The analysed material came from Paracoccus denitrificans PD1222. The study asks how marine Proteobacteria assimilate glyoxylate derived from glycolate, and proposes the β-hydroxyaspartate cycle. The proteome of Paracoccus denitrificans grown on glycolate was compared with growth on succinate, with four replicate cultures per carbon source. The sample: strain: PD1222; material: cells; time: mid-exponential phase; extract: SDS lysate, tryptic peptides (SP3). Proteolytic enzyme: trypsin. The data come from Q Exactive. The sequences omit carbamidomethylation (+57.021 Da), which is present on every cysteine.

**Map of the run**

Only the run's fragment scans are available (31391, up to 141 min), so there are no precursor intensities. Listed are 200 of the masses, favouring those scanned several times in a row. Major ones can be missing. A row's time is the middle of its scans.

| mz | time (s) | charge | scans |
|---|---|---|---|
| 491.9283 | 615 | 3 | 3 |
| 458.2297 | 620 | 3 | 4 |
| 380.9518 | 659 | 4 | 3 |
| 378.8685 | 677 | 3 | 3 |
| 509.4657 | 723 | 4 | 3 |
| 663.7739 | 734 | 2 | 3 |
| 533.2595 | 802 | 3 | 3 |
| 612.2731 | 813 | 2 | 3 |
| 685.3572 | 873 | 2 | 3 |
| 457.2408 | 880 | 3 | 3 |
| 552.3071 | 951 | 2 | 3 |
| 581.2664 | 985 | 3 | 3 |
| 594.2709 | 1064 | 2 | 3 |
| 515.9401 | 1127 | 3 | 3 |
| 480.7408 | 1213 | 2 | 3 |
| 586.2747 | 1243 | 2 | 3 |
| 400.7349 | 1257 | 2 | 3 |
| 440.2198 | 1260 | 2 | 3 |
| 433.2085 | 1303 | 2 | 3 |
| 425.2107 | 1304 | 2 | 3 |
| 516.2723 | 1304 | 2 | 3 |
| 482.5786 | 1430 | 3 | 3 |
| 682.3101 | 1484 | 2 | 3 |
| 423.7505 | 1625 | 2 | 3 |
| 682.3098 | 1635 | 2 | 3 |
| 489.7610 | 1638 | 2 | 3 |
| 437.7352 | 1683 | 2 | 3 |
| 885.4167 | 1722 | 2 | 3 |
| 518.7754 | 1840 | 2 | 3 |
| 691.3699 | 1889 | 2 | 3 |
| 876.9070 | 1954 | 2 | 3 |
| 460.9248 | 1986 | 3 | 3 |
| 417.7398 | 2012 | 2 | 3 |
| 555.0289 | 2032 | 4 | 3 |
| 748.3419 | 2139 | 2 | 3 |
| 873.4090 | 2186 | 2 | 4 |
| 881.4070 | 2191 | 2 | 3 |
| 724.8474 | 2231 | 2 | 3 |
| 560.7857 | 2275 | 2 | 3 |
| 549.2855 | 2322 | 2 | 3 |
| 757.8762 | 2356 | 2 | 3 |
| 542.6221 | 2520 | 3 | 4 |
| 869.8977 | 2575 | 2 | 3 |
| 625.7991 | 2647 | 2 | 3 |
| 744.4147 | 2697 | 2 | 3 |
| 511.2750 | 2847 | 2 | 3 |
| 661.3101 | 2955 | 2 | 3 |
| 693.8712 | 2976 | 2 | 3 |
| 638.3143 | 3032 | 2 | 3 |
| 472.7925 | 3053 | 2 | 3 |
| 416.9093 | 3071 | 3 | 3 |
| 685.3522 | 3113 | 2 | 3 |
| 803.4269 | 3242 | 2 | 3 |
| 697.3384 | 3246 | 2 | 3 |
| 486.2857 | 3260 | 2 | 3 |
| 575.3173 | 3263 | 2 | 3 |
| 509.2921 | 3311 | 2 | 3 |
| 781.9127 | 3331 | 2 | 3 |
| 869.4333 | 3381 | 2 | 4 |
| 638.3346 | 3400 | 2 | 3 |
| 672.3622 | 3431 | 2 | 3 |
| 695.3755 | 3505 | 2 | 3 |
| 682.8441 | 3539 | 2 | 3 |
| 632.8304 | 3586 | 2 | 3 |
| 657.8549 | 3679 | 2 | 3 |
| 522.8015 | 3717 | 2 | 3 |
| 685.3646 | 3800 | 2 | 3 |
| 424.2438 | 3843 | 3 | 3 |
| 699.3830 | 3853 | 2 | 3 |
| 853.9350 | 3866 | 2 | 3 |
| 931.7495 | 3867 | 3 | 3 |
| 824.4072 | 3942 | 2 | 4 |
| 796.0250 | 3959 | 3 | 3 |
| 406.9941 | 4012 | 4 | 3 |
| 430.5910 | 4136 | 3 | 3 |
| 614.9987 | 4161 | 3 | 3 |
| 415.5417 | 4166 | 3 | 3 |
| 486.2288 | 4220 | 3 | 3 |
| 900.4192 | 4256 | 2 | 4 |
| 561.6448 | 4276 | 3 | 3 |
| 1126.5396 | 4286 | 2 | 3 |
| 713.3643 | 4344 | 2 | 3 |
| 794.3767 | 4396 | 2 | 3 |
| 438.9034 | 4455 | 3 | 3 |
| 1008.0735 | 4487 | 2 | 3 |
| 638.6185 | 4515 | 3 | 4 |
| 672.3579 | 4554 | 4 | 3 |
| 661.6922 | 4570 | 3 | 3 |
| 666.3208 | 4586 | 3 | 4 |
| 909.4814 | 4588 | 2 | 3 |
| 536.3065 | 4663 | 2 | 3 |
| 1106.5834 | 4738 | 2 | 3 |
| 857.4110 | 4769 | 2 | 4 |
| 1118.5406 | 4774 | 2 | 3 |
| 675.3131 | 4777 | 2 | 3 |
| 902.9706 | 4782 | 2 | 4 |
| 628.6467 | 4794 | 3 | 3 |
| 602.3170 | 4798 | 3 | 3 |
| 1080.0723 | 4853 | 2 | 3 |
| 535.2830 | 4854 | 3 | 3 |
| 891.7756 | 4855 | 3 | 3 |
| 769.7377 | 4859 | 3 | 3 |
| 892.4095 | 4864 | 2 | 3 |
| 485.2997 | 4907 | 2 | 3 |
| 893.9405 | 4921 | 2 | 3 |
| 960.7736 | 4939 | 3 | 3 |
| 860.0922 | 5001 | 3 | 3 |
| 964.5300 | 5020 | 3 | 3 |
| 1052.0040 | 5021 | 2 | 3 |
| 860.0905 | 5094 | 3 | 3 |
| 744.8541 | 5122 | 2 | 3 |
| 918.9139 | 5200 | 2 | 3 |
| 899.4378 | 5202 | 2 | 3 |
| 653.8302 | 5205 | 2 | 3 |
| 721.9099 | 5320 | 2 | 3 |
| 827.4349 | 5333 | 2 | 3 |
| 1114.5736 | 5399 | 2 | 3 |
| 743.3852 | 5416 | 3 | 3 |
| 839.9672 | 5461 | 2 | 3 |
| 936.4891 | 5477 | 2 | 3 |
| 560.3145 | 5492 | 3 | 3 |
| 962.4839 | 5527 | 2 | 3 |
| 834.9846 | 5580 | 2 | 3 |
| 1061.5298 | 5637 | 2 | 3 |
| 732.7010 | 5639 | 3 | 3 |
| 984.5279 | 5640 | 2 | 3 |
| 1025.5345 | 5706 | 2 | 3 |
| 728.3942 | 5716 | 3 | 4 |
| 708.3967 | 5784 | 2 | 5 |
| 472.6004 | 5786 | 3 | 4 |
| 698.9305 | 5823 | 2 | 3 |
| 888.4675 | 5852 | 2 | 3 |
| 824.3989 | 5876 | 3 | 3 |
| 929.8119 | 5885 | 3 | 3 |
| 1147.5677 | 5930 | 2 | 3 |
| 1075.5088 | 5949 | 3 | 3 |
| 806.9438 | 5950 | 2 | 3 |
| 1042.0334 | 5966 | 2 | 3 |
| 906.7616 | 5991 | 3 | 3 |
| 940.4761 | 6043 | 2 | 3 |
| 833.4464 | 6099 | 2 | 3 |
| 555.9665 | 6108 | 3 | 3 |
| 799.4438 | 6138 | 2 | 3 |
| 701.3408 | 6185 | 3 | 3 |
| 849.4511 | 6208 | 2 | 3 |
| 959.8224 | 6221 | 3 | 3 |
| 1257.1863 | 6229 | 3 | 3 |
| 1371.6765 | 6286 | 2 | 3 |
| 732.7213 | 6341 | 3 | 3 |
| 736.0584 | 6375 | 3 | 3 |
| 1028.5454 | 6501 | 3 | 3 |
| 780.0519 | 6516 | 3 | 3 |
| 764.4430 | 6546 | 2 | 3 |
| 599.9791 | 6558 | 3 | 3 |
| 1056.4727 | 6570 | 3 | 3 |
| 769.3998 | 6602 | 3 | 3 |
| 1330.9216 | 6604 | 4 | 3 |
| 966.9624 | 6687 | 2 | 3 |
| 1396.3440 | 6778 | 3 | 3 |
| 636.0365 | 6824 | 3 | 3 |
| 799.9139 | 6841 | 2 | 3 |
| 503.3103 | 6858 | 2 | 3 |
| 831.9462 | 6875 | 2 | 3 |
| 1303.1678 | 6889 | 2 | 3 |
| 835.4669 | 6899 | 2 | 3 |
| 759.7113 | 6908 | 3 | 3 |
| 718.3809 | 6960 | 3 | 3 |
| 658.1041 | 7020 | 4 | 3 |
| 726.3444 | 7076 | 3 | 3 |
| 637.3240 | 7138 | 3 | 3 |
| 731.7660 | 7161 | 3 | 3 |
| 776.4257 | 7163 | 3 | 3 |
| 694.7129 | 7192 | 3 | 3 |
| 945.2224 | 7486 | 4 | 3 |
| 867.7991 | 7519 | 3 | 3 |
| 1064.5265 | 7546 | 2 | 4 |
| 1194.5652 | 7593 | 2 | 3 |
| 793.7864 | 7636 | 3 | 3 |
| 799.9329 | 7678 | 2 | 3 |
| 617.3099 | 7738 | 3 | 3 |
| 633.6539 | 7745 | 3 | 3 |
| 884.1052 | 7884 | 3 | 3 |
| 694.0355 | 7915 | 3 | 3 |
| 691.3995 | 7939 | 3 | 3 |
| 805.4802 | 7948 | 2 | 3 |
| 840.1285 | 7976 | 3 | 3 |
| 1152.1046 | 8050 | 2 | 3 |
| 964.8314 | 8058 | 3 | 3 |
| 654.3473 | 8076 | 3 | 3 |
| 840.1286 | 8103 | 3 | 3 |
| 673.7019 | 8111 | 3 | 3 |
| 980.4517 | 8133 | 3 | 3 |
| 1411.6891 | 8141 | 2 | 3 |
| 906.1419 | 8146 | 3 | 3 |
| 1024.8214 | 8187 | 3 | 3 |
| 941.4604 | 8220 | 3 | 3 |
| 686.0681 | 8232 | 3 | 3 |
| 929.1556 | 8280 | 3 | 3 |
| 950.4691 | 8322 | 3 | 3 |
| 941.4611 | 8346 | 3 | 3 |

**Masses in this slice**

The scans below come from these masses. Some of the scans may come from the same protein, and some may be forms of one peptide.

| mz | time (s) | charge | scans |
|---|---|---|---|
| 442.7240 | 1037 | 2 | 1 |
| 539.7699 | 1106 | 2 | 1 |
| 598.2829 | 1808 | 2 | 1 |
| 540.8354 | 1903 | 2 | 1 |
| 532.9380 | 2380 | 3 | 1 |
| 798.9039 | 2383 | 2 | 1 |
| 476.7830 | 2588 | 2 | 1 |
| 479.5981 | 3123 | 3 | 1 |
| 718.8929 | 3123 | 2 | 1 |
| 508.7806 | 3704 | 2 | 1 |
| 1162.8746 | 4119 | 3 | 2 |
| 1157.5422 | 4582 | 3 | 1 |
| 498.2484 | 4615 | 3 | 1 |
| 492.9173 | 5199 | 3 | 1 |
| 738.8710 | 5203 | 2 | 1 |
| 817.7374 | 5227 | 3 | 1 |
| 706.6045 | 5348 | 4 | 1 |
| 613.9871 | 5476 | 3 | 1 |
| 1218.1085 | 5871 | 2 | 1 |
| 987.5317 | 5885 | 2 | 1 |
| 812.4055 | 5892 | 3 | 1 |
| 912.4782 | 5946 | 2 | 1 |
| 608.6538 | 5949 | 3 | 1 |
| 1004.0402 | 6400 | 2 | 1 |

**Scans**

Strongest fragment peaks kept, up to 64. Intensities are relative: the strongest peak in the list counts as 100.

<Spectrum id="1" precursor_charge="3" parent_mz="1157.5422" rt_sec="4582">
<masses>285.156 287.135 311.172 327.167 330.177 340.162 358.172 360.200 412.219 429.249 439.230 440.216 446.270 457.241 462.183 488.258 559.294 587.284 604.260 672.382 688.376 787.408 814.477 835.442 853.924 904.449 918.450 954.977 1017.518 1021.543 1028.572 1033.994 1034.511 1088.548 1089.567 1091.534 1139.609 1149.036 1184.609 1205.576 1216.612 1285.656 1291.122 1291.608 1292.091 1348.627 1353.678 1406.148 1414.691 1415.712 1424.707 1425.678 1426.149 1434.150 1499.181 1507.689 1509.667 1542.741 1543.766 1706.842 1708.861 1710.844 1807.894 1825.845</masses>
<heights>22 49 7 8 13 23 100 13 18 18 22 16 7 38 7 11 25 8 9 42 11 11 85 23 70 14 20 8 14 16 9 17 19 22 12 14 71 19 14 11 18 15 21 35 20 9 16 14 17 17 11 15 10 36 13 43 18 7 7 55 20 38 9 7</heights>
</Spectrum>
Peak identities:
- y3, 360.200
- y4, 488.258
- y5, 559.294
- y6, 672.382
- y7, 787.408
- y8, 918.450
- y9, 1017.518
- y10, 1088.548
- y11, 1216.612
- y12, 1353.678
- y13, 1424.707
- y16, 1706.842
- y16²⁺, 853.924
- y17, 1807.894
- y17²⁺, 904.449
- y18²⁺, 954.977
- y21²⁺, 1091.534
- y22²⁺, 1149.036
- y23²⁺, 1205.576
- y25²⁺, 1291.122
- y26²⁺, 1348.627
- y28²⁺, 1434.150
- y29²⁺, 1507.689
- b3, 287.135
- b4, 358.172
- b5, 457.241
- y29-NH3²⁺, 1499.181
- b4-H2O, 340.162
- b5-H2O, 439.230
- b5-NH3, 440.216
- b6-NH3, 587.284
- a4, 330.177
- a5, 429.249
- internal NAV, 285.156
Best hit: TANAVFGNDGNLDDSATTPGQAHQAVMDLAQANR (0.99)

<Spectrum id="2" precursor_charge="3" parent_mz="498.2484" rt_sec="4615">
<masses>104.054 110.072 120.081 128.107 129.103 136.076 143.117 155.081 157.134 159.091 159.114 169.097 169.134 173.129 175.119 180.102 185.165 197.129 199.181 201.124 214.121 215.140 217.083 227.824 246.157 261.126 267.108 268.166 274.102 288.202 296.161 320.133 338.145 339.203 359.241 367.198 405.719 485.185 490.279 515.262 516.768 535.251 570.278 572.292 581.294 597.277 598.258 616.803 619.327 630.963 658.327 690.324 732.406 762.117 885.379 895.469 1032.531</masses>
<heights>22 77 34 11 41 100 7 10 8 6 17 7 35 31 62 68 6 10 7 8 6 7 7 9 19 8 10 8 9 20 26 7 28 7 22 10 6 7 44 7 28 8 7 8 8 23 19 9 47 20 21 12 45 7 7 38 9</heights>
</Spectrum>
Peak identities:
- y1, 175.119
- y2, 246.157
- y3, 359.241
- y4, 490.279
- y5, 619.327
- y6, 732.406
- y7, 895.469
- y8, 1032.531
- y8²⁺, 516.768
- y9²⁺, 581.294
- y10²⁺, 616.803
- y11²⁺, 690.324
- b2, 261.126
- b5, 598.258
- y9-H2O²⁺, 572.292
- y11-CH4SO²⁺, 658.327
- b2-CH4SO, 197.129
- b3-CH4SO, 268.166
- internal EH, 267.108
- internal AEH-H2O, 320.133
- internal AEH, 338.145
- internal M(ox)AEH, 485.185
- imm(M), 104.054
- imm(H), 110.072
- imm(Y), 136.076
Best hit: LM(ox)AEHYLEMLAR (0.99)

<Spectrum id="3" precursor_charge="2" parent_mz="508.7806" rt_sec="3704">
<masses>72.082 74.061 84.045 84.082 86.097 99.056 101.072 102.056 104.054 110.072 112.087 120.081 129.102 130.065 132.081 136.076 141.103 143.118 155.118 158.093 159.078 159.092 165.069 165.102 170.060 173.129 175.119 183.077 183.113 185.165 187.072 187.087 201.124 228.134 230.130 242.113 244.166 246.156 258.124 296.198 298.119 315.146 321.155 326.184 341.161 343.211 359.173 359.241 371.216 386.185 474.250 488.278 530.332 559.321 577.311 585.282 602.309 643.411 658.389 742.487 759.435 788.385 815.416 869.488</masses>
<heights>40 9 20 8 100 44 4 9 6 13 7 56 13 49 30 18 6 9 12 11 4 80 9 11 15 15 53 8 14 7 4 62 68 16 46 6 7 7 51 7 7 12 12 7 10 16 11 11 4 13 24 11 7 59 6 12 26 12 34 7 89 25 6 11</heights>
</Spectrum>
Peak identities:
- y1, 175.119
- y2, 246.156
- y3, 359.241
- y4, 488.278
- y5, 559.321
- y6, 658.389
- y7, 759.435
- b2, 258.124
- b3, 359.173
- y1-NH3, 158.093
- y7-H2O²⁺, 371.216
- b3-H2O, 341.161
- a2, 230.130
- internal TV-CO, 173.129
- internal TV-H2O, 183.113
- internal TV, 201.124
- imm(V), 72.082
- imm(T), 74.061
- imm(E-H2O), 84.045
- imm(L/I), 86.097
- imm(E), 102.056
- imm(R-NH3), 112.087
- imm(W), 159.092
Best hit: AWTVAEIAR (0.99)

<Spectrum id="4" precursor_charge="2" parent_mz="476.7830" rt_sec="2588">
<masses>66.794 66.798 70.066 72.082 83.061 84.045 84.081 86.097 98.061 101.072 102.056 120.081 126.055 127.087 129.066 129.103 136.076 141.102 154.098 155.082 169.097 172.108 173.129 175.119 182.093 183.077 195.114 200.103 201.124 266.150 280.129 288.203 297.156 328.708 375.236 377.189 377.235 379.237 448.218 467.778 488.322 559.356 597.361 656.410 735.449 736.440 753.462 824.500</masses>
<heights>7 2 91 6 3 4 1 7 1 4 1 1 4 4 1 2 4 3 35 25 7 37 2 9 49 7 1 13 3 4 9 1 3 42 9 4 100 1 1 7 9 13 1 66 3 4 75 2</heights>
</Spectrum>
Peak identities:
- y1, 175.119
- y2, 288.203
- y3, 375.236
- y4, 488.322
- y5, 559.356
- y6, 656.410
- y6²⁺, 328.708
- y7, 753.462
- y7²⁺, 377.235
- y8, 824.500
- b2, 200.103
- b3, 297.156
- y7-H2O, 735.449
- y7-NH3, 736.440
- b2-H2O, 182.093
- b2-NH3, 183.077
- b3-NH3, 280.129
- b5-NH3, 448.218
- a1, 101.072
- a2, 172.108
- p-H2O²⁺, 467.778
- internal AP-CO, 141.102
- internal AP, 169.097
- internal LS-CO, 173.129
- internal PP, 195.114
- internal LS, 201.124
- internal APP, 266.150
- internal PPAL, 379.237
- imm(P), 70.066
- imm(Q-NH3), 84.045
- imm(L/I), 86.097
Best hit: QAPPALSLR (0.99)

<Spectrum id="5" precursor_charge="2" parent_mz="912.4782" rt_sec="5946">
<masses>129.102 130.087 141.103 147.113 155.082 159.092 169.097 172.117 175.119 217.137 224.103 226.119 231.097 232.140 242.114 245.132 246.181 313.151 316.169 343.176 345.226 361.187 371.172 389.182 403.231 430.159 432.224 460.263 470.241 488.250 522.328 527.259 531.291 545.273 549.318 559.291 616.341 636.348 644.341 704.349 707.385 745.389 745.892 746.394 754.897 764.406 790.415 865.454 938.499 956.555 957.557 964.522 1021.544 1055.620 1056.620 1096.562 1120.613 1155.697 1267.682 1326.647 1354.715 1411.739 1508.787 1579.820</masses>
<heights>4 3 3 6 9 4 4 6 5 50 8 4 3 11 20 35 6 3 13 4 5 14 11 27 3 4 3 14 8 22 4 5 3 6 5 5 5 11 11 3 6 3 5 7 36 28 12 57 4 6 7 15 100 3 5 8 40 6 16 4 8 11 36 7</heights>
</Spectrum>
Peak identities:
- y1, 175.119
- y2, 232.140
- y3, 345.226
- y5, 549.318
- y6, 636.348
- y7, 707.385
- y8, 764.406
- y9, 865.454
- y10, 964.522
- y11, 1021.544
- y12, 1120.613
- y13, 1267.682
- y14, 1354.715
- y15, 1411.739
- y16, 1508.787
- y16²⁺, 754.897
- y17, 1579.820
- y17²⁺, 790.415
- b2, 245.132
- b3, 316.169
- b5, 470.241
- b7, 704.349
- y8-H2O, 746.394
- y16-H2O²⁺, 745.892
- a2, 217.137
- internal AP-CO, 141.103
- internal PG, 155.082
- internal AP, 169.097
- internal PGS-H2O, 224.103
- internal APG, 226.119
- internal PGS, 242.114
- internal APGS, 313.151
- internal PGSF, 389.182
- internal FVGV, 403.231
- internal PGSFV, 488.250
- internal PGSFVG, 545.273
Best hit: MIAPGSFVGVTGASGFIGR (0.99)
Likely interfering peptide: GADDAWFTEDGFVTEGTSNNTYIVK (3+, m/z 913.08): y1 147.113, y2 246.181, b5 430.159, y4 522.328, y8 938.499, y10 1096.562, y12 1326.647

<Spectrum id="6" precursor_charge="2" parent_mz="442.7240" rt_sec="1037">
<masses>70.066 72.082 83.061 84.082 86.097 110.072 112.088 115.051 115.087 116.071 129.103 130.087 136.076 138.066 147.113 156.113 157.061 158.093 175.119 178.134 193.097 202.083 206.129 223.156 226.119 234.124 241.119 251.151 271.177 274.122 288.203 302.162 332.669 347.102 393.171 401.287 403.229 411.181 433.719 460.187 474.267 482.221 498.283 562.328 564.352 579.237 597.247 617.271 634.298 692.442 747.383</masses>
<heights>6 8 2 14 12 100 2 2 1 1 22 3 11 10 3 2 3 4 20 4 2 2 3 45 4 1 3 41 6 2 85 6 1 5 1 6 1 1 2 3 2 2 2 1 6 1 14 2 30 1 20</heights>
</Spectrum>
Peak identities:
- y1, 175.119
- y2, 288.203
- y3, 403.229
- y4, 474.267
- y5, 634.298
- y6, 747.383
- b2, 251.151
- b3, 411.181
- b4, 482.221
- b5, 597.247
- y1-NH3, 158.093
- y2-NH3, 271.177
- y5-NH3, 617.271
- b3-H2O, 393.171
- b5-H2O, 579.237
- a2, 223.156
- p-H2O²⁺, 433.719
- internal LC, 274.122
- internal CAD, 347.102
- internal LCAD, 460.187
- imm(L/I), 86.097
- imm(H), 110.072
- imm(R-NH3), 112.088
Best hit: HLCADLR (0.99)

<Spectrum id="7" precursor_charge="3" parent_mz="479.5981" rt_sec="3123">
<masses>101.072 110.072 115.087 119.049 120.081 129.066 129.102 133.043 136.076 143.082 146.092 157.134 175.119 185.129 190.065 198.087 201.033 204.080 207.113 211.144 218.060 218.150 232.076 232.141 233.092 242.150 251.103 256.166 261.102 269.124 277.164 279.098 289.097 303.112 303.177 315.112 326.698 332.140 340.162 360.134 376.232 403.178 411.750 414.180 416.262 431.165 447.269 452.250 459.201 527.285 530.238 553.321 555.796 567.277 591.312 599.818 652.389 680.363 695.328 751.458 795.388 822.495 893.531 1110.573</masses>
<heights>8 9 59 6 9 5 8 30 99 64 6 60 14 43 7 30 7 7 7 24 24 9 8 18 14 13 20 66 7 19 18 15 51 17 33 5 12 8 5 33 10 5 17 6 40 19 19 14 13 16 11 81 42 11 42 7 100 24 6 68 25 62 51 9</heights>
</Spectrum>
Peak identities:
- y1, 175.119
- y2, 232.141
- y3, 303.177
- y4, 416.262
- y5, 553.321
- y5²⁺, 277.164
- y6, 652.389
- y6²⁺, 326.698
- y7, 751.458
- y7²⁺, 376.232
- y8, 822.495
- y8²⁺, 411.750
- y9, 893.531
- y9²⁺, 447.269
- y10²⁺, 527.285
- y11²⁺, 555.796
- y12²⁺, 591.312
- b2, 143.082
- b3, 256.166
- a2, 115.087
- internal AG-CO, 101.072
- internal AG, 129.066
- internal AL-CO, 157.134
- internal AL, 185.129
- internal GC-CO, 190.065
- internal CA-CO, 204.080
- internal GC, 218.060
- internal CA, 232.076
- internal LAG, 242.150
- internal AGC, 289.097
- internal CAA, 303.112
- internal AGCA, 360.134
- imm(H), 110.072
- imm(C(cam)), 133.043
Best hit: AALAGCAAVVHLAGR (0.99)

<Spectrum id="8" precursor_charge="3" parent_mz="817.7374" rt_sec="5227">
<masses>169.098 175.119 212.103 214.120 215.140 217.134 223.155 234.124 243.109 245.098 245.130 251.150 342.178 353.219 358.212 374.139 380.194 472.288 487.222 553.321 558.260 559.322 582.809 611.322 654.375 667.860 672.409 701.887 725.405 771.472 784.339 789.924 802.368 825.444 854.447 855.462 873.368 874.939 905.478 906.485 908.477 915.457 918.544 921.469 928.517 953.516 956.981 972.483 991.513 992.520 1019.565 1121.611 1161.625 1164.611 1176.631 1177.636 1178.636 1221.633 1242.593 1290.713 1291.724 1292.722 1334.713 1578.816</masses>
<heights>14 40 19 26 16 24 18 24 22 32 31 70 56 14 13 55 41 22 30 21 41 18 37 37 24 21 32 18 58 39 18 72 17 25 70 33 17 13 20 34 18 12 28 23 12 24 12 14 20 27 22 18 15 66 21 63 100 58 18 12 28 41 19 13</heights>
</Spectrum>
Peak identities:
- y1, 175.119
- y5, 553.321
- y6, 654.375
- y7, 725.405
- y8, 854.447
- y9, 953.516
- y11, 1164.611
- y11²⁺, 582.809
- y12, 1221.633
- y12²⁺, 611.322
- y13, 1334.713
- y13²⁺, 667.860
- y15, 1578.816
- y15²⁺, 789.924
- y16²⁺, 825.444
- b8, 873.368
- internal PFL, 358.212
- internal PM(ox)E, 374.139
- internal PM(ox)EL, 487.222
- internal PM(ox)ELA, 558.260
Best hit: EDAPM(ox)ELAPFLGPNVEATGHLAR (0.99)

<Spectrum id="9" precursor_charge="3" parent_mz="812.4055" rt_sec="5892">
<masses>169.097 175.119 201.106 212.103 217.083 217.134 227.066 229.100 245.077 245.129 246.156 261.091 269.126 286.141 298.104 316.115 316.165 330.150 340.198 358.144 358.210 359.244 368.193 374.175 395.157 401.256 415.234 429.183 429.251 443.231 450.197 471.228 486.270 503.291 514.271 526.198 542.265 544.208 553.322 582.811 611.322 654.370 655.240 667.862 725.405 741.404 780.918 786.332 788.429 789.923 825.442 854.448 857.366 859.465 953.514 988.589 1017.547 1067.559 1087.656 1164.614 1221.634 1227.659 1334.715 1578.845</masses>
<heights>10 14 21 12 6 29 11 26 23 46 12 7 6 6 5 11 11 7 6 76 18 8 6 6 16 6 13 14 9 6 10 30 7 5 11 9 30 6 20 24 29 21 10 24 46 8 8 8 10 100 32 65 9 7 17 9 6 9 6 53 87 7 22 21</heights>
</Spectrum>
Relative to scan 8, the neutral mass is about 16.00 Da lighter. The peaks in common include that scan's y11²⁺, y12, y12²⁺, y13, y13²⁺, y15, y15²⁺ and y16²⁺. Shifted by that mass: scan 8's b8 to 857.366.
Peak identities:
- y1, 175.119
- y2, 246.156
- y3, 359.244
- y5, 553.322
- y6, 654.370
- y7, 725.405
- y8, 854.448
- y9, 953.514
- y10, 1067.559
- y11, 1164.614
- y11²⁺, 582.811
- y12, 1221.634
- y12²⁺, 611.322
- y13, 1334.715
- y13²⁺, 667.862
- y14²⁺, 741.404
- y15, 1578.845
- y15²⁺, 789.923
- y16²⁺, 825.442
- b2, 245.077
- b3, 316.115
- b5, 544.208
- b7, 786.332
- b8, 857.366
- y15-H2O²⁺, 780.918
- b2-H2O, 227.066
- b3-H2O, 298.104
- b4-H2O, 395.157
- b5-H2O, 526.198
- b6-H2O, 655.240
- a2, 217.083
- internal AP, 169.097
- internal PM-CO, 201.106
- internal PN, 212.103
- internal PF-CO, 217.134
- internal PM, 229.100
- internal PF, 245.129
- internal ME, 261.091
- internal GPN, 269.126
- internal APF, 316.165
- internal PME, 358.144
- internal PFL, 358.210
- internal GPNV, 368.193
- internal MEL, 374.175
- internal PFLG, 415.234
- internal APME, 429.183
- internal LAPF, 429.251
- internal PMEL, 471.228
- internal PMELA, 542.265
Best hit: EDAPMELAPFLGPNVEATGHLAR (0.99)

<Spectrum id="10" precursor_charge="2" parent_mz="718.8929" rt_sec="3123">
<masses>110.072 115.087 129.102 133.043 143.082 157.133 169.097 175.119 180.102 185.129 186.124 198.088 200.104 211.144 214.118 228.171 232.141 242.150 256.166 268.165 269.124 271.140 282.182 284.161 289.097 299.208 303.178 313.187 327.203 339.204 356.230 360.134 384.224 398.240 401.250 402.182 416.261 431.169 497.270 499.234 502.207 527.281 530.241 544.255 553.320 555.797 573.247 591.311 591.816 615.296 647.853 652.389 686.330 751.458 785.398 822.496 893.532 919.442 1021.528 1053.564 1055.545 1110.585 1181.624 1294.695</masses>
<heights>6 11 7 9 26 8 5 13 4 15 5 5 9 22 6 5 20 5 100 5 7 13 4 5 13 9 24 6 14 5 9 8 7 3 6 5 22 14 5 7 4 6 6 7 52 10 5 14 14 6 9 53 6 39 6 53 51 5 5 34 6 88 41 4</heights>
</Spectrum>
Same neutral mass as scan 7, in a different charge state and at about the same time. Shared peaks include that scan's y5, y6, y7, y8, y9, y10²⁺, y11²⁺ and y12²⁺.
Peak identities:
- y1, 175.119
- y2, 232.141
- y3, 303.178
- y4, 416.261
- y5, 553.320
- y6, 652.389
- y7, 751.458
- y8, 822.496
- y9, 893.532
- y10, 1053.564
- y10²⁺, 527.281
- y11, 1110.585
- y11²⁺, 555.797
- y12, 1181.624
- y12²⁺, 591.311
- y13, 1294.695
- y13²⁺, 647.853
- b2, 143.082
- b3, 256.166
- b4, 327.203
- b5, 384.224
- b6, 544.255
- b7, 615.296
- b8, 686.330
- b9, 785.398
- b11, 1021.528
- a2, 115.087
- a3, 228.171
- a4, 299.208
- a5, 356.230
- internal AL-CO, 157.133
- internal AL, 185.129
- internal LAG, 242.150
- internal AGC, 289.097
- internal ALAG, 313.187
- internal AGCA, 360.134
- internal LAGC, 402.182
- imm(H), 110.072
- imm(C(cam)), 133.043
- y12²⁺ isotope, 591.816
Best hit: AALAGCAAVVHLAGR (0.99)

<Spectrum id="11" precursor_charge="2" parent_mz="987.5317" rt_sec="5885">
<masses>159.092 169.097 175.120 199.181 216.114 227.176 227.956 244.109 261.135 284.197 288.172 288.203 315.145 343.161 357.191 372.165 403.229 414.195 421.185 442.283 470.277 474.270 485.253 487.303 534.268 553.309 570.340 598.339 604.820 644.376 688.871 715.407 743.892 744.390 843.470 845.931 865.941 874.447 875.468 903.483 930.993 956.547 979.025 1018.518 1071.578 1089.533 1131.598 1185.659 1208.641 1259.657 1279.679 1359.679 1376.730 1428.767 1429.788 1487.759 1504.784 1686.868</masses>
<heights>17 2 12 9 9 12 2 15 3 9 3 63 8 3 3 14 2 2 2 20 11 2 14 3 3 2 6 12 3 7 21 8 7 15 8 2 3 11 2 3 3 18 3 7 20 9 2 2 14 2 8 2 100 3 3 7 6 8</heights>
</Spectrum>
Peak identities:
- y1, 175.120
- y2, 288.203
- y3, 403.229
- y4, 474.270
- y6, 644.376
- y7, 715.407
- y8, 843.470
- y9, 956.547
- y10, 1071.578
- y11, 1208.641
- y11²⁺, 604.820
- y12, 1279.679
- y13, 1376.730
- y13²⁺, 688.871
- y14, 1504.784
- y15²⁺, 845.931
- y16²⁺, 874.447
- y17²⁺, 930.993
- b2, 227.176
- b3, 284.197
- b4, 470.277
- b5, 598.339
- b8, 903.483
- b9, 1018.518
- b10, 1131.598
- b11, 1259.657
- b16, 1686.868
- y14-NH3, 1487.759
- y14-H2O²⁺, 743.892
- y14-NH3²⁺, 744.390
- y16-NH3²⁺, 865.941
- a2, 199.181
- a4, 442.283
- a5, 570.340
- p-NH3²⁺, 979.025
- internal PA, 169.097
- internal GW-CO, 216.114
- internal GW, 244.109
- internal WQ, 315.145
- internal LGW, 357.191
- internal GWQ, 372.165
- internal PAHD, 421.185
- internal LGWQ, 485.253
- internal PAHDL, 534.268
- imm(W), 159.092
Best hit: ILGWQPAHDLQAGLADLR (0.99)

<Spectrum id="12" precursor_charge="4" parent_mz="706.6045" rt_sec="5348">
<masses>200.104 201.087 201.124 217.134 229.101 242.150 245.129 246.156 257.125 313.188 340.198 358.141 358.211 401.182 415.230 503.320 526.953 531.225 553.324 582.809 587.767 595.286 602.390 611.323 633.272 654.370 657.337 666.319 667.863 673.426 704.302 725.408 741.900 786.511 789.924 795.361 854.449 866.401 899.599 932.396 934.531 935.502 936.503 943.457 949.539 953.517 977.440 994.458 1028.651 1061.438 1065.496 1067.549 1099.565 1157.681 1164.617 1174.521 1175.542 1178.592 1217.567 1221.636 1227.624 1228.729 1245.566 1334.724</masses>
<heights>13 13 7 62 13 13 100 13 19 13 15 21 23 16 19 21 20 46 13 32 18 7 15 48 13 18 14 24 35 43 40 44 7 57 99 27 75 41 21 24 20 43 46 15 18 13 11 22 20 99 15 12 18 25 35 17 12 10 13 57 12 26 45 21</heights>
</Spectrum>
Compared with scan 9, the neutral mass is about 388.19 Da heavier. Shared peaks include that scan's y10, y11, y11²⁺, y12, y12²⁺, y13, y13²⁺ and y15²⁺. Moved by the same mass: that scan's b2 to 633.272 (b5 here), b3 to 704.302 (b6 here), b5 to 932.396 (b8 here), b7 to 1174.521 (b10 here), b8 to 1245.566 (b11 here).
Peak identities:
- y2, 246.156
- y5, 553.324
- y6, 654.370
- y7, 725.408
- y8, 854.449
- y9, 953.517
- y10, 1067.549
- y11, 1164.617
- y11²⁺, 582.809
- y12, 1221.636
- y12²⁺, 611.323
- y13, 1334.724
- y13²⁺, 667.863
- y15²⁺, 789.924
- y15³⁺, 526.953
- b5, 633.272
- b6, 704.302
- b7²⁺, 401.182
- b8, 932.396
- b9, 1061.438
- b9²⁺, 531.225
- b10, 1174.521
- b10²⁺, 587.767
- b11, 1245.566
- y9-H2O, 935.502
- y9-NH3, 936.503
- a11, 1217.567
- internal EA, 201.087
- internal PF-CO, 217.134
- internal PM, 229.101
- internal PF, 245.129
- internal PME, 358.141
- internal PFL, 358.211
Best hit: MTREDAPMELAPFLGPNVEATGHLAR (0.99)
Likely interfering peptide: GQAEEIIAVSIGVK (2+, m/z 707.40): b3 257.125, y5 503.320, y6 602.390, y7 673.426, y8 786.511, y9 899.599, y11 1157.681

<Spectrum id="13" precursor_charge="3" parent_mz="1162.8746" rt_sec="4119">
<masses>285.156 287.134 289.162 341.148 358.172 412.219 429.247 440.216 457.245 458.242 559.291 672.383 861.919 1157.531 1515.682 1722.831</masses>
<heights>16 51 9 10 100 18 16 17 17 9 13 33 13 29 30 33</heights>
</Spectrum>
Against scan 1, this peptide measures about 16.00 Da heavier. Recurring here: scan 1's b3, b4, y5 and y6. Moved by the same mass, divided by the ion's charge: scan 1's y16 to 1722.831, y16²⁺ to 861.919, y29²⁺ to 1515.682.
Peak identities:
- y2, 289.162
- y5, 559.291
- y6, 672.383
- y16, 1722.831
- y16²⁺, 861.919
- y29²⁺, 1515.682
- b3, 287.134
- b4, 358.172
- b4-NH3, 341.148
- b5-NH3, 440.216
- b12-NH3, 1157.531
- internal NAV, 285.156
Best hit: TANAVFGNDGNLDDSATTPGQAHQAVM(ox)DLAQANR (0.60); alternatively anything else (0.40)

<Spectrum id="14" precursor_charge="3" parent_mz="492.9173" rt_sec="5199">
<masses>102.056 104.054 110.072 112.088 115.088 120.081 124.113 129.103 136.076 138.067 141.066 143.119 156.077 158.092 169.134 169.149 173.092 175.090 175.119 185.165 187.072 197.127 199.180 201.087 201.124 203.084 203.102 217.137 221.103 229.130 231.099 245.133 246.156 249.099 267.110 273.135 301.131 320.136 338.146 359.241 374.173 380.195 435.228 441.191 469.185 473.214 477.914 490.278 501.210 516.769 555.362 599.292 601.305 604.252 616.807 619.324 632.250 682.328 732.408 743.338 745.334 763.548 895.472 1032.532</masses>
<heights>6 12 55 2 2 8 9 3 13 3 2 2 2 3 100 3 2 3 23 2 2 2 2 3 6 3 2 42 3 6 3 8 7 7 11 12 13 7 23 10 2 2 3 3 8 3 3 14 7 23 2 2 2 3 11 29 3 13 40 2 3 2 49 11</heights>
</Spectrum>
Compared with scan 2, the neutral mass is about 15.99 Da lighter. The peaks in common include that scan's y3, y4, y5, y6, y7, y8, y8²⁺ and y10²⁺. Moved by the same mass, divided by the ion's charge: scan 2's b2 to 245.133, y11²⁺ to 682.328.
Peak identities:
- y1, 175.119
- y2, 246.156
- y3, 359.241
- y4, 490.278
- y5, 619.324
- y6, 732.408
- y7, 895.472
- y8, 1032.532
- y8²⁺, 516.769
- y10²⁺, 616.807
- y11²⁺, 682.328
- b2, 245.133
- b6, 745.334
- y1-NH3, 158.092
- y2-NH3, 229.130
- a2, 217.137
- internal AE-CO, 173.092
- internal MA-CO, 175.090
- internal AE, 201.087
- internal MA, 203.084
- internal EH-H2O, 249.099
- internal EH, 267.110
- internal HY-CO, 273.135
- internal HY, 301.131
- internal AEH-H2O, 320.136
- internal AEH, 338.146
- internal LEM, 374.173
- internal MAEH, 469.185
- internal AEHY, 501.210
- imm(E), 102.056
- imm(M), 104.054
- imm(H), 110.072
- imm(R-NH3), 112.088
- imm(Y), 136.076
Best hit: LMAEHYLEMLAR (0.99)

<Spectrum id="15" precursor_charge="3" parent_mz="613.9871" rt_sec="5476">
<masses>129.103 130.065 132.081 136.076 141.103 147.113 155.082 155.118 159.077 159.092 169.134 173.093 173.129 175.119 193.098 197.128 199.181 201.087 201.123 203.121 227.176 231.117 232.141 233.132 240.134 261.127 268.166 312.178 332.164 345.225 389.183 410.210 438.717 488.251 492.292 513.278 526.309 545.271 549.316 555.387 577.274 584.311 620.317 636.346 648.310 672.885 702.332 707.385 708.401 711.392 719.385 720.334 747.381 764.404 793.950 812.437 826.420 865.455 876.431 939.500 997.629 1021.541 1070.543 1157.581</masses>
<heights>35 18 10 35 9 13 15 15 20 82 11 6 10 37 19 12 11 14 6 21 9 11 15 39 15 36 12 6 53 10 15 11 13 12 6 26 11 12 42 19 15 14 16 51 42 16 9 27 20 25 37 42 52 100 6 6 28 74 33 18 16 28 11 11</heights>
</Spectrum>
Against scan 5, this peptide measures about 16.00 Da heavier. Shared peaks include that scan's y2, y3, y5, y6, y7, y8, y9 and y11. Shifted by that mass: that scan's b2 to 261.127, b3 to 332.164, b7 to 720.334.
Peak identities:
- y1, 175.119
- y2, 232.141
- y3, 345.225
- y4, 492.292
- y5, 549.316
- y6, 636.346
- y7, 707.385
- y8, 764.404
- y9, 865.455
- y11, 1021.541
- b2, 261.127
- b3, 332.164
- b7, 720.334
- b9, 876.431
- y8-NH3, 747.381
- b2-CH4SO, 197.128
- b3-CH4SO, 268.166
- b7-H2O, 702.332
- a2, 233.132
- internal PG, 155.082
- internal TG, 159.077
- internal VT-CO, 173.129
- internal VT, 201.123
- internal PGSF, 389.183
- internal PGSFV, 488.251
- internal PGSFVG, 545.271
Best hit: M(ox)IAPGSFVGVTGASGFIGR (0.99)

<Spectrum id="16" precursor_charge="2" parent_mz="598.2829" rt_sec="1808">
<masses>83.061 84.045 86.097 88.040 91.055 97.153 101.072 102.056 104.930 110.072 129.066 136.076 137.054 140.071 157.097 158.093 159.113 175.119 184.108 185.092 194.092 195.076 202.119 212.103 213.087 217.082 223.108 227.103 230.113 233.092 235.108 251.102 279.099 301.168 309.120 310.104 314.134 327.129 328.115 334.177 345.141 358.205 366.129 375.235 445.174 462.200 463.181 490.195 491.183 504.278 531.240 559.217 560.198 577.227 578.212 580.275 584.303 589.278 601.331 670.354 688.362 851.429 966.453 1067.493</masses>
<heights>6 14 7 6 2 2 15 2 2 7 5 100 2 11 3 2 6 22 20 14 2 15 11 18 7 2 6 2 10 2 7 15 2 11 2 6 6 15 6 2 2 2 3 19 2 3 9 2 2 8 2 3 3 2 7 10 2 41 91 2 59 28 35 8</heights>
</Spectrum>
Peak identities:
- y1, 175.119
- y3, 375.235
- y4, 504.278
- y5, 601.331
- y5²⁺, 301.168
- y6, 688.362
- y7, 851.429
- y8, 966.453
- y9, 1067.493
- b2, 230.113
- b3, 345.141
- y1-NH3, 158.093
- y3-NH3, 358.205
- y5-NH3, 584.303
- y6-H2O, 670.354
- b2-H2O, 212.103
- b2-NH3, 213.087
- b3-H2O, 327.129
- b3-NH3, 328.115
- b4-H2O, 490.195
- b5-H2O, 577.227
- b5-NH3, 578.212
- a1, 101.072
- a2, 202.119
- p-H2O²⁺, 589.278
- internal SP-CO, 157.097
- internal SP, 185.092
- internal TD, 217.082
- internal YS-CO, 223.108
- internal PE, 227.103
- internal YS-H2O, 233.092
- internal YS, 251.102
- internal DY, 279.099
- internal SPE, 314.134
- internal DYS, 366.129
- internal DYSP, 463.181
- imm(E-H2O), 84.045
- imm(L/I), 86.097
- imm(D), 88.040
- imm(E), 102.056
- imm(Y), 136.076
Best hit: QTDYSPESLR (0.99)

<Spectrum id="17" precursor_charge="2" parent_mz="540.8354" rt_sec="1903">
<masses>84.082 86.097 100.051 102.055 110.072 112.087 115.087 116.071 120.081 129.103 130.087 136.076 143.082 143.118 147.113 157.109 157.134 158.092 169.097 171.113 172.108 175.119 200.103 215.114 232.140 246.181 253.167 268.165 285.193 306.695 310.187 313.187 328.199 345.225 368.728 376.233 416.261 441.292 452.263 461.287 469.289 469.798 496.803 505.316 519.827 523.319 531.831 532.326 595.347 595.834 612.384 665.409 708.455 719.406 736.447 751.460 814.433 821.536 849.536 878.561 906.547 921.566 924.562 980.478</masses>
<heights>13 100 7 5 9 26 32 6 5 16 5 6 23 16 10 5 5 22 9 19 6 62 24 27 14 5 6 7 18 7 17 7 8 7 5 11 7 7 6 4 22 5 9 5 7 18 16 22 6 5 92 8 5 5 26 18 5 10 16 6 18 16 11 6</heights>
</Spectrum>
Peak identities:
- y1, 175.119
- y2, 232.140
- y3, 345.225
- y4, 416.261
- y6, 612.384
- y6²⁺, 306.695
- y8²⁺, 441.292
- y9²⁺, 469.798
- y10²⁺, 505.316
- b2, 143.082
- b3, 200.103
- b4, 313.187
- b5, 469.289
- b7, 665.409
- b8, 736.447
- b8²⁺, 368.728
- b9, 849.536
- b10, 906.547
- y1-H2O, 157.109
- y1-NH3, 158.092
- y2-NH3, 215.114
- y3-NH3, 328.199
- y7-NH3, 751.460
- y7-NH3²⁺, 376.233
- y9-NH3, 921.566
- y9-NH3²⁺, 461.287
- y10-NH3²⁺, 496.803
- b5-NH3, 452.263
- a2, 115.087
- a3, 172.108
- a4, 285.193
- a8, 708.455
- a9, 821.536
- a10, 878.561
- p-H2O²⁺, 531.831
- p-NH3²⁺, 532.326
- internal GL-CO, 143.118
- internal GL, 171.113
- internal PVA, 268.165
- imm(L/I), 86.097
- imm(R-NH3), 112.087
Best hit: AAGLRPVAIGR (0.99)

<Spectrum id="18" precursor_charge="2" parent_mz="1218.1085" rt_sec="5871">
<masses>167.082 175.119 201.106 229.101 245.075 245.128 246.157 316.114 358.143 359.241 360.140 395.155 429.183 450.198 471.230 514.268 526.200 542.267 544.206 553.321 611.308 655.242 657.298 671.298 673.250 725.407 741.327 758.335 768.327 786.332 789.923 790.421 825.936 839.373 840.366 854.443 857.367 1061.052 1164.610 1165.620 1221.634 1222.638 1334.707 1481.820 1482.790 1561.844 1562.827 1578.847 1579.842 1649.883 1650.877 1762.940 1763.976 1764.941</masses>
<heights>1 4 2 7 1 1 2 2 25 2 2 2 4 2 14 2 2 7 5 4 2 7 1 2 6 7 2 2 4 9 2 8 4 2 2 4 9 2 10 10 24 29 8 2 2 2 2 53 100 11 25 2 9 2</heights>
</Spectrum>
Same neutral mass as scan 9, in a different charge state and at about the same time. The peaks in common include scan 9's y5, y7, y8, y11, y12, y13, y15 and y15²⁺.
Peak identities:
- y1, 175.119
- y2, 246.157
- y3, 359.241
- y5, 553.321
- y7, 725.407
- y8, 854.443
- y11, 1164.610
- y12, 1221.634
- y13, 1334.707
- y15, 1578.847
- y15²⁺, 789.923
- y16, 1649.883
- y17, 1762.940
- b2, 245.075
- b3, 316.114
- b5, 544.206
- b6, 673.250
- b7, 786.332
- b8, 857.367
- b4-H2O, 395.155
- b5-H2O, 526.200
- b6-H2O, 655.242
- b7-H2O, 768.327
- b8-H2O, 839.373
- a7, 758.335
- internal PM-CO, 201.106
- internal PM, 229.101
- internal PF, 245.128
- internal PME, 358.143
- internal APME, 429.183
- internal PMEL, 471.230
- internal PMELA, 542.267
- y11 isotope, 1165.620
- y12 isotope, 1222.638
- y15 isotope, 1579.842
Best hit: EDAPMELAPFLGPNVEATGHLAR (0.99)

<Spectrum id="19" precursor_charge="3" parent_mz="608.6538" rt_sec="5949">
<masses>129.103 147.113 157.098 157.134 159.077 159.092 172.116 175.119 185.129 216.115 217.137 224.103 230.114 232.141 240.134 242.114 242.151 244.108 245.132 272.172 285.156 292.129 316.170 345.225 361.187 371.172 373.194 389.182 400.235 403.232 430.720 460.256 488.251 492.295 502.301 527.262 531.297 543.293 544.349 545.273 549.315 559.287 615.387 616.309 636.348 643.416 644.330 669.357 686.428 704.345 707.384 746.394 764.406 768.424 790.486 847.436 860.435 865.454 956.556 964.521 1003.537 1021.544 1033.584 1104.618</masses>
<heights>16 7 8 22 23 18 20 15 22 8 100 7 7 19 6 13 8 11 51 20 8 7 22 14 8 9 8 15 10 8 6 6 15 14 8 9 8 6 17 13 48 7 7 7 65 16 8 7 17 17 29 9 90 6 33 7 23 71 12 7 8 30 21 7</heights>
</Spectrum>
The same neutral mass as scan 5, in a different charge state and at about the same time. Shared peaks include scan 5's y3, y5, y6, y7, y8, y9, y10 and y11.
Peak identities:
- y1, 175.119
- y2, 232.141
- y3, 345.225
- y4, 492.295
- y5, 549.315
- y6, 636.348
- y7, 707.384
- y8, 764.406
- y9, 865.454
- y10, 964.521
- y11, 1021.544
- b2, 245.132
- b3, 316.170
- b7, 704.345
- b9, 860.435
- y8-H2O, 746.394
- y9-H2O, 847.436
- y11-H2O, 1003.537
- a2, 217.137
- internal VG-CO, 129.103
- internal VG, 157.098
- internal TG, 159.077
- internal PGS-H2O, 224.103
- internal TGA, 230.114
- internal PGS, 242.114
- internal GSF, 292.129
- internal PGSF, 389.182
- internal FVGV, 403.232
- internal PGSFV, 488.251
- internal PGSFVG, 545.273
Best hit: MIAPGSFVGVTGASGFIGR (0.99)
Likely interfering peptide: LAGWFVGQVLK (2+, m/z 609.36): y1 147.113, b2 185.129, b3 242.151, y5 544.349, y6 643.416, y7 790.486, y9 1033.584, y10 1104.618

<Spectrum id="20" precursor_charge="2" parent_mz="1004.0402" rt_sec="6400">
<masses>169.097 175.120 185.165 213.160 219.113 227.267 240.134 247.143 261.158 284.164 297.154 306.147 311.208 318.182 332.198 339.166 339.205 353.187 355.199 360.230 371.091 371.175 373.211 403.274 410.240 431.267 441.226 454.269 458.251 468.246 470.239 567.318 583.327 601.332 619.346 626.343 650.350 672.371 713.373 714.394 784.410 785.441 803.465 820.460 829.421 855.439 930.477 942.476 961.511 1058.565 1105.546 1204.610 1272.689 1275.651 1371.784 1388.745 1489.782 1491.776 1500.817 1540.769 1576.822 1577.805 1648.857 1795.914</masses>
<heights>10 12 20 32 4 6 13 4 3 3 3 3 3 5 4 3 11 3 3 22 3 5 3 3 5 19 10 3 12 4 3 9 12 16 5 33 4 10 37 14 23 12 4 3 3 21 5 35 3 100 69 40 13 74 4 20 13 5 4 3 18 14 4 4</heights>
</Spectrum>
Peak identities:
- y1, 175.120
- y3, 458.251
- y5, 626.343
- y6, 713.373
- y7, 784.410
- y8, 855.439
- y9, 942.476
- y10, 1105.546
- y11, 1204.610
- y12, 1275.651
- y13, 1388.745
- y14, 1489.782
- y15, 1576.822
- b2, 213.160
- b3, 360.230
- b4, 431.267
- b6, 619.346
- b8, 803.465
- y3-NH3, 441.226
- b6-H2O, 601.332
- a2, 185.165
- a4, 403.274
- internal PA, 169.097
- internal FA, 219.113
- internal VF, 247.143
- internal FAS, 306.147
- internal VFA, 318.182
- internal ASTI, 373.211
Best hit: IVFASTIAVYSAASPAPWR (0.99)

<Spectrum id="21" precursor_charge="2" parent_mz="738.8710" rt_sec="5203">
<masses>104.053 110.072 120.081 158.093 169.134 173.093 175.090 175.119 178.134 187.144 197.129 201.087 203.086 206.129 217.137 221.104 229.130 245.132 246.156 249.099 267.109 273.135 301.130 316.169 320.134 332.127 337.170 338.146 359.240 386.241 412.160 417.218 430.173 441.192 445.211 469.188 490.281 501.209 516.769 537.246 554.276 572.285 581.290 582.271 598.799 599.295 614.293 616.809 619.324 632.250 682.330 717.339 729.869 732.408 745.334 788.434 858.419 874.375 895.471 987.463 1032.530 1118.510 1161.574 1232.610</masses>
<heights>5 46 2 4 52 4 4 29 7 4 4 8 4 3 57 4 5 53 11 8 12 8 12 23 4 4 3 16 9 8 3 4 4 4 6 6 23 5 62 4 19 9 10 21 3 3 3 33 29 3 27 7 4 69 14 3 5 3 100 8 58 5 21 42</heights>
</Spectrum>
Same neutral mass as scan 14, at another charge and at about the same time. Recurring here: scan 14's y4, y5, y6, y7, y8, y8²⁺, y10²⁺ and y11²⁺.
Peak identities:
- y1, 175.119
- y2, 246.156
- y3, 359.240
- y4, 490.281
- y5, 619.324
- y6, 732.408
- y7, 895.471
- y8, 1032.530
- y8²⁺, 516.769
- y9, 1161.574
- y9²⁺, 581.290
- y10, 1232.610
- y10²⁺, 616.809
- y11²⁺, 682.330
- b2, 245.132
- b3, 316.169
- b4, 445.211
- b5, 582.271
- b6, 745.334
- b7, 858.419
- b8, 987.463
- b9, 1118.510
- y1-NH3, 158.093
- y2-NH3, 229.130
- y9-H2O²⁺, 572.285
- a2, 217.137
- a4, 417.218
- a5, 554.276
- a6, 717.339
- p-H2O²⁺, 729.869
- internal AE-CO, 173.093
- internal MA-CO, 175.090
- internal AE, 201.087
- internal MA, 203.086
- internal EH-H2O, 249.099
- internal EH, 267.109
- internal HY-CO, 273.135
- internal HY, 301.130
- internal AEH-H2O, 320.134
- internal MAE, 332.127
- internal AEH, 338.146
- internal EHY-H2O, 412.160
- internal EHY, 430.173
- internal MAEH, 469.188
- internal AEHY, 501.209
- imm(M), 104.053
- imm(H), 110.072
Best hit: LMAEHYLEMLAR (0.99)

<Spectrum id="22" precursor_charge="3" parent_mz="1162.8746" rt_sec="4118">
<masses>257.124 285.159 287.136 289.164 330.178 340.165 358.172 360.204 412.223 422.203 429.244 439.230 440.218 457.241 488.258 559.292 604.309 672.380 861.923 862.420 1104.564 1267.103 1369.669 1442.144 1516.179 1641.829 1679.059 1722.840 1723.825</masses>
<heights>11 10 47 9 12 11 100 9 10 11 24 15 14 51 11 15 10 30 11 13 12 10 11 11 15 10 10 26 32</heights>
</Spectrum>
Relative to scan 1, the neutral mass is about 16.00 Da heavier. Shared peaks include that scan's b3, b4, b5, y3, y4, y5 and y6. Shifted by that mass, divided by the ion's charge: that scan's y12 to 1369.669, y16 to 1722.840, y16²⁺ to 861.923, y28²⁺ to 1442.144.
Peak identities:
- y2, 289.164
- y3, 360.204
- y4, 488.258
- y5, 559.292
- y6, 672.380
- y12, 1369.669
- y16, 1722.840
- y16²⁺, 861.923
- y28²⁺, 1442.144
- b3, 287.136
- b4, 358.172
- b5, 457.241
- b6, 604.309
- b4-H2O, 340.165
- b5-H2O, 439.230
- b5-NH3, 440.218
- a4, 330.178
- a5, 429.244
- internal ANA, 257.124
- internal NAV, 285.159
- y16²⁺ isotope, 862.420
Best hit: TANAVFGNDGNLDDSATTPGQAHQAVM(ox)DLAQANR (0.90)

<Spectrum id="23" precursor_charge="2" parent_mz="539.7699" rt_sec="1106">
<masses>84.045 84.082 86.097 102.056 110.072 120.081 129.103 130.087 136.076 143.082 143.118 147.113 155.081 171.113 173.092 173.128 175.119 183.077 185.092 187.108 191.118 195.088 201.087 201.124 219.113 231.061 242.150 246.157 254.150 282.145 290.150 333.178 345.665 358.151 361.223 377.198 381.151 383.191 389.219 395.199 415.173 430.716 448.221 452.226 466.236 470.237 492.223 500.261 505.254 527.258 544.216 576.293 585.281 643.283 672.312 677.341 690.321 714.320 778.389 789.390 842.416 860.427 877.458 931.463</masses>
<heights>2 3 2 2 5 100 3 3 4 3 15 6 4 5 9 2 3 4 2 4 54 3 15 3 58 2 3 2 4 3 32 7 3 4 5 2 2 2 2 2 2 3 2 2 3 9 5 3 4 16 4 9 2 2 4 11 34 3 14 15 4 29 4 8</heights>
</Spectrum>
Peak identities:
- y1, 147.113
- y3, 333.178
- y4, 470.237
- y5, 527.258
- y6, 690.321
- y6²⁺, 345.665
- y7, 789.390
- y7²⁺, 395.199
- y8, 860.427
- y8²⁺, 430.716
- y9, 931.463
- y9²⁺, 466.236
- b2, 219.113
- b3, 290.150
- b4, 389.219
- y1-H2O, 129.103
- y1-NH3, 130.087
- y4-H2O, 452.226
- y6-H2O, 672.312
- y8-H2O, 842.416
- a2, 191.118
- a4, 361.223
- internal AA, 143.082
- internal AV-CO, 143.118
- internal AV, 171.113
- internal GH, 195.088
- internal AAV, 242.150
- internal YGH, 358.151
- internal GHGE, 381.151
- internal YGHG, 415.173
- imm(E-H2O), 84.045
- imm(K-NH3), 84.082
- imm(E), 102.056
- imm(H), 110.072
- imm(F), 120.081
- imm(Y), 136.076
Best hit: FAAVYGHGEK (0.99)

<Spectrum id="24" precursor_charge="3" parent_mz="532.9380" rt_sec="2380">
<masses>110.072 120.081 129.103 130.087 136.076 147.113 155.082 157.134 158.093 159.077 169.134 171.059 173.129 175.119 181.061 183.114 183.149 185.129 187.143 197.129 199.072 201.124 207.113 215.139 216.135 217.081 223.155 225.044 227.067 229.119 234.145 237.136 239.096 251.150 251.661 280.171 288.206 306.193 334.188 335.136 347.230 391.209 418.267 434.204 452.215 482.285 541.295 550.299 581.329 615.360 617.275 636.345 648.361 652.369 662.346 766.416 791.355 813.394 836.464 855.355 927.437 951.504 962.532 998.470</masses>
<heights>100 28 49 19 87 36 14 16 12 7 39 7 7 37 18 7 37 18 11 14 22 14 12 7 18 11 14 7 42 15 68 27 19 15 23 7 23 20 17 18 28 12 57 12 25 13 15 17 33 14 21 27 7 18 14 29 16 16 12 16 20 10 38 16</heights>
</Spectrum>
Peak identities:
- y1, 147.113
- y2, 234.145
- y3, 347.230
- y4, 418.267
- y5, 581.329
- y6, 652.369
- y7, 766.416
- y9, 962.532
- y10²⁺, 550.299
- y12²⁺, 648.361
- y1-H2O, 129.103
- y1-NH3, 130.087
- y2-H2O, 216.135
- y4-NH3²⁺, 201.124
- y10-H2O²⁺, 541.295
- b2-H2O, 227.067
- b6-H2O, 617.275
- b8-H2O, 813.394
- b9-H2O, 927.437
- b10-H2O, 998.470
- a2, 217.081
- internal GP, 155.082
- internal AL-CO, 157.134
- internal PV-CO, 169.134
- internal AL, 185.129
- internal PV, 197.129
- internal VH, 237.136
- internal PVH, 334.188
- internal GPVH, 391.209
- imm(H), 110.072
- imm(Y), 136.076
Best hit: EDGPVHPVNAYALSK (0.99)

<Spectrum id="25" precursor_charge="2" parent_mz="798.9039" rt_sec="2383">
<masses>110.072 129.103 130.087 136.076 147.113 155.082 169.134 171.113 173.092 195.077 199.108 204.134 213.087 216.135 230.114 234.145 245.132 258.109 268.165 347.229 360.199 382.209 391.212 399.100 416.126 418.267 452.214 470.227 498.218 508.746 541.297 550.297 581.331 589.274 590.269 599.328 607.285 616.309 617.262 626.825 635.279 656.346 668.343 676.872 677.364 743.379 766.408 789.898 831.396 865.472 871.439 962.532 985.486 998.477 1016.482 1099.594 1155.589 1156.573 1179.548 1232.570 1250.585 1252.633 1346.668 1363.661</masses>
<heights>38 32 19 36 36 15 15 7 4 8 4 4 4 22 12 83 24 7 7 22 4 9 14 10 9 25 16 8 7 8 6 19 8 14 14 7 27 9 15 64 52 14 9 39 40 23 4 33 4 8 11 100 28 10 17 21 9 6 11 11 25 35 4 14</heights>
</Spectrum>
Same neutral mass as scan 24, at another charge and at about the same time. Shared peaks include scan 24's y1, y2, y3, y4, y5, y7, y9 and y10²⁺.
Peak identities:
- y1, 147.113
- y2, 234.145
- y3, 347.229
- y4, 418.267
- y5, 581.331
- y7, 766.408
- y8, 865.472
- y9, 962.532
- y10, 1099.594
- y10²⁺, 550.297
- y13²⁺, 676.872
- b5, 498.218
- b6, 635.279
- b8, 831.396
- b10, 1016.482
- b10²⁺, 508.746
- b11, 1179.548
- b11²⁺, 590.269
- b12, 1250.585
- b13, 1363.661
- y1-H2O, 129.103
- y1-NH3, 130.087
- y2-H2O, 216.135
- y10-H2O²⁺, 541.297
- b6-H2O, 617.262
- b10-H2O, 998.477
- b12-H2O, 1232.570
- a5, 470.227
- a6, 607.285
- p-H2O²⁺, 789.898
- internal GP, 155.082
- internal PVNA, 382.209
- internal GPVH, 391.212
- internal PVNAYA, 616.309
- imm(H), 110.072
- imm(Y), 136.076
Best hit: EDGPVHPVNAYALSK (0.99)

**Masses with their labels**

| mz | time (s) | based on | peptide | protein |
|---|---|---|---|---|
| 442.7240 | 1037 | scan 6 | HLCADLR | NAD-dependent epimerase/dehydratase (A1B7X9) |
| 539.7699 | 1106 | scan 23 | FAAVYGHGEK | NAD-dependent epimerase/dehydratase (A1B7X9) |
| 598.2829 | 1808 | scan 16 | QTDYSPESLR | NAD-dependent epimerase/dehydratase (A1B7X9) |
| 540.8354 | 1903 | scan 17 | AAGLRPVAIGR | NAD-dependent epimerase/dehydratase (A1B7X9) |
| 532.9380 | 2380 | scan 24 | EDGPVHPVNAYALSK | NAD-dependent epimerase/dehydratase (A1B7X9) |
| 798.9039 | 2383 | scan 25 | EDGPVHPVNAYALSK | NAD-dependent epimerase/dehydratase (A1B7X9) |
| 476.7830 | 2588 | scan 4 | QAPPALSLR | NAD-dependent epimerase/dehydratase (A1B7X9) |
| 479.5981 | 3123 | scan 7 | AALAGCAAVVHLAGR | NAD-dependent epimerase/dehydratase (A1B7X9) |
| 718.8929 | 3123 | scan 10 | AALAGCAAVVHLAGR | NAD-dependent epimerase/dehydratase (A1B7X9) |
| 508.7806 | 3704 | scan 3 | AWTVAEIAR | NAD-dependent epimerase/dehydratase (A1B7X9) |
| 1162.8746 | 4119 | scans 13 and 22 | TANAVFGNDGNLDDSATTPGQAHQAVM(ox)DLAQANR | NAD-dependent epimerase/dehydratase (A1B7X9) |
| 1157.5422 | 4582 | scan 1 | TANAVFGNDGNLDDSATTPGQAHQAVMDLAQANR | NAD-dependent epimerase/dehydratase (A1B7X9) |
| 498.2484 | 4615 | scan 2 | LM(ox)AEHYLEMLAR | NAD-dependent epimerase/dehydratase (A1B7X9) |
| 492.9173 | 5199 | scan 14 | LMAEHYLEMLAR | NAD-dependent epimerase/dehydratase (A1B7X9) |
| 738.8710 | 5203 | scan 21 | LMAEHYLEMLAR | NAD-dependent epimerase/dehydratase (A1B7X9) |
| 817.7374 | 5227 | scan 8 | EDAPM(ox)ELAPFLGPNVEATGHLAR | NAD-dependent epimerase/dehydratase (A1B7X9) |
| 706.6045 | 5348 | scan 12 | MTREDAPMELAPFLGPNVEATGHLAR | NAD-dependent epimerase/dehydratase (A1B7X9) |
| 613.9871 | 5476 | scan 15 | M(ox)IAPGSFVGVTGASGFIGR | NAD-dependent epimerase/dehydratase (A1B7X9) |
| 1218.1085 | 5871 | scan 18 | EDAPMELAPFLGPNVEATGHLAR | NAD-dependent epimerase/dehydratase (A1B7X9) |
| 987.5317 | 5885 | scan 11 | ILGWQPAHDLQAGLADLR | NAD-dependent epimerase/dehydratase (A1B7X9) |
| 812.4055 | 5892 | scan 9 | EDAPMELAPFLGPNVEATGHLAR | NAD-dependent epimerase/dehydratase (A1B7X9) |
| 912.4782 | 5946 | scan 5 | MIAPGSFVGVTGASGFIGR | NAD-dependent epimerase/dehydratase (A1B7X9) |
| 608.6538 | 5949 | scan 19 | MIAPGSFVGVTGASGFIGR | NAD-dependent epimerase/dehydratase (A1B7X9) |
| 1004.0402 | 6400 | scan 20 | IVFASTIAVYSAASPAPWR | NAD-dependent epimerase/dehydratase (A1B7X9) |

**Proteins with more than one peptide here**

- Scans 1, 2, 3, 4, 5, 6, 7, 8, 9, 10, 11, 12, 14, 15, 16, 17, 18, 19, 20, 21, 22, 23, 24 and 25: 15 peptides of NAD-dependent epimerase/dehydratase (Pden_3553, A1B7X9). These scans cover residues 1-37, 44-68, 70-95, 105-150, 153-171 and 232-292 of its 302 residues. Scan 13 may belong here too.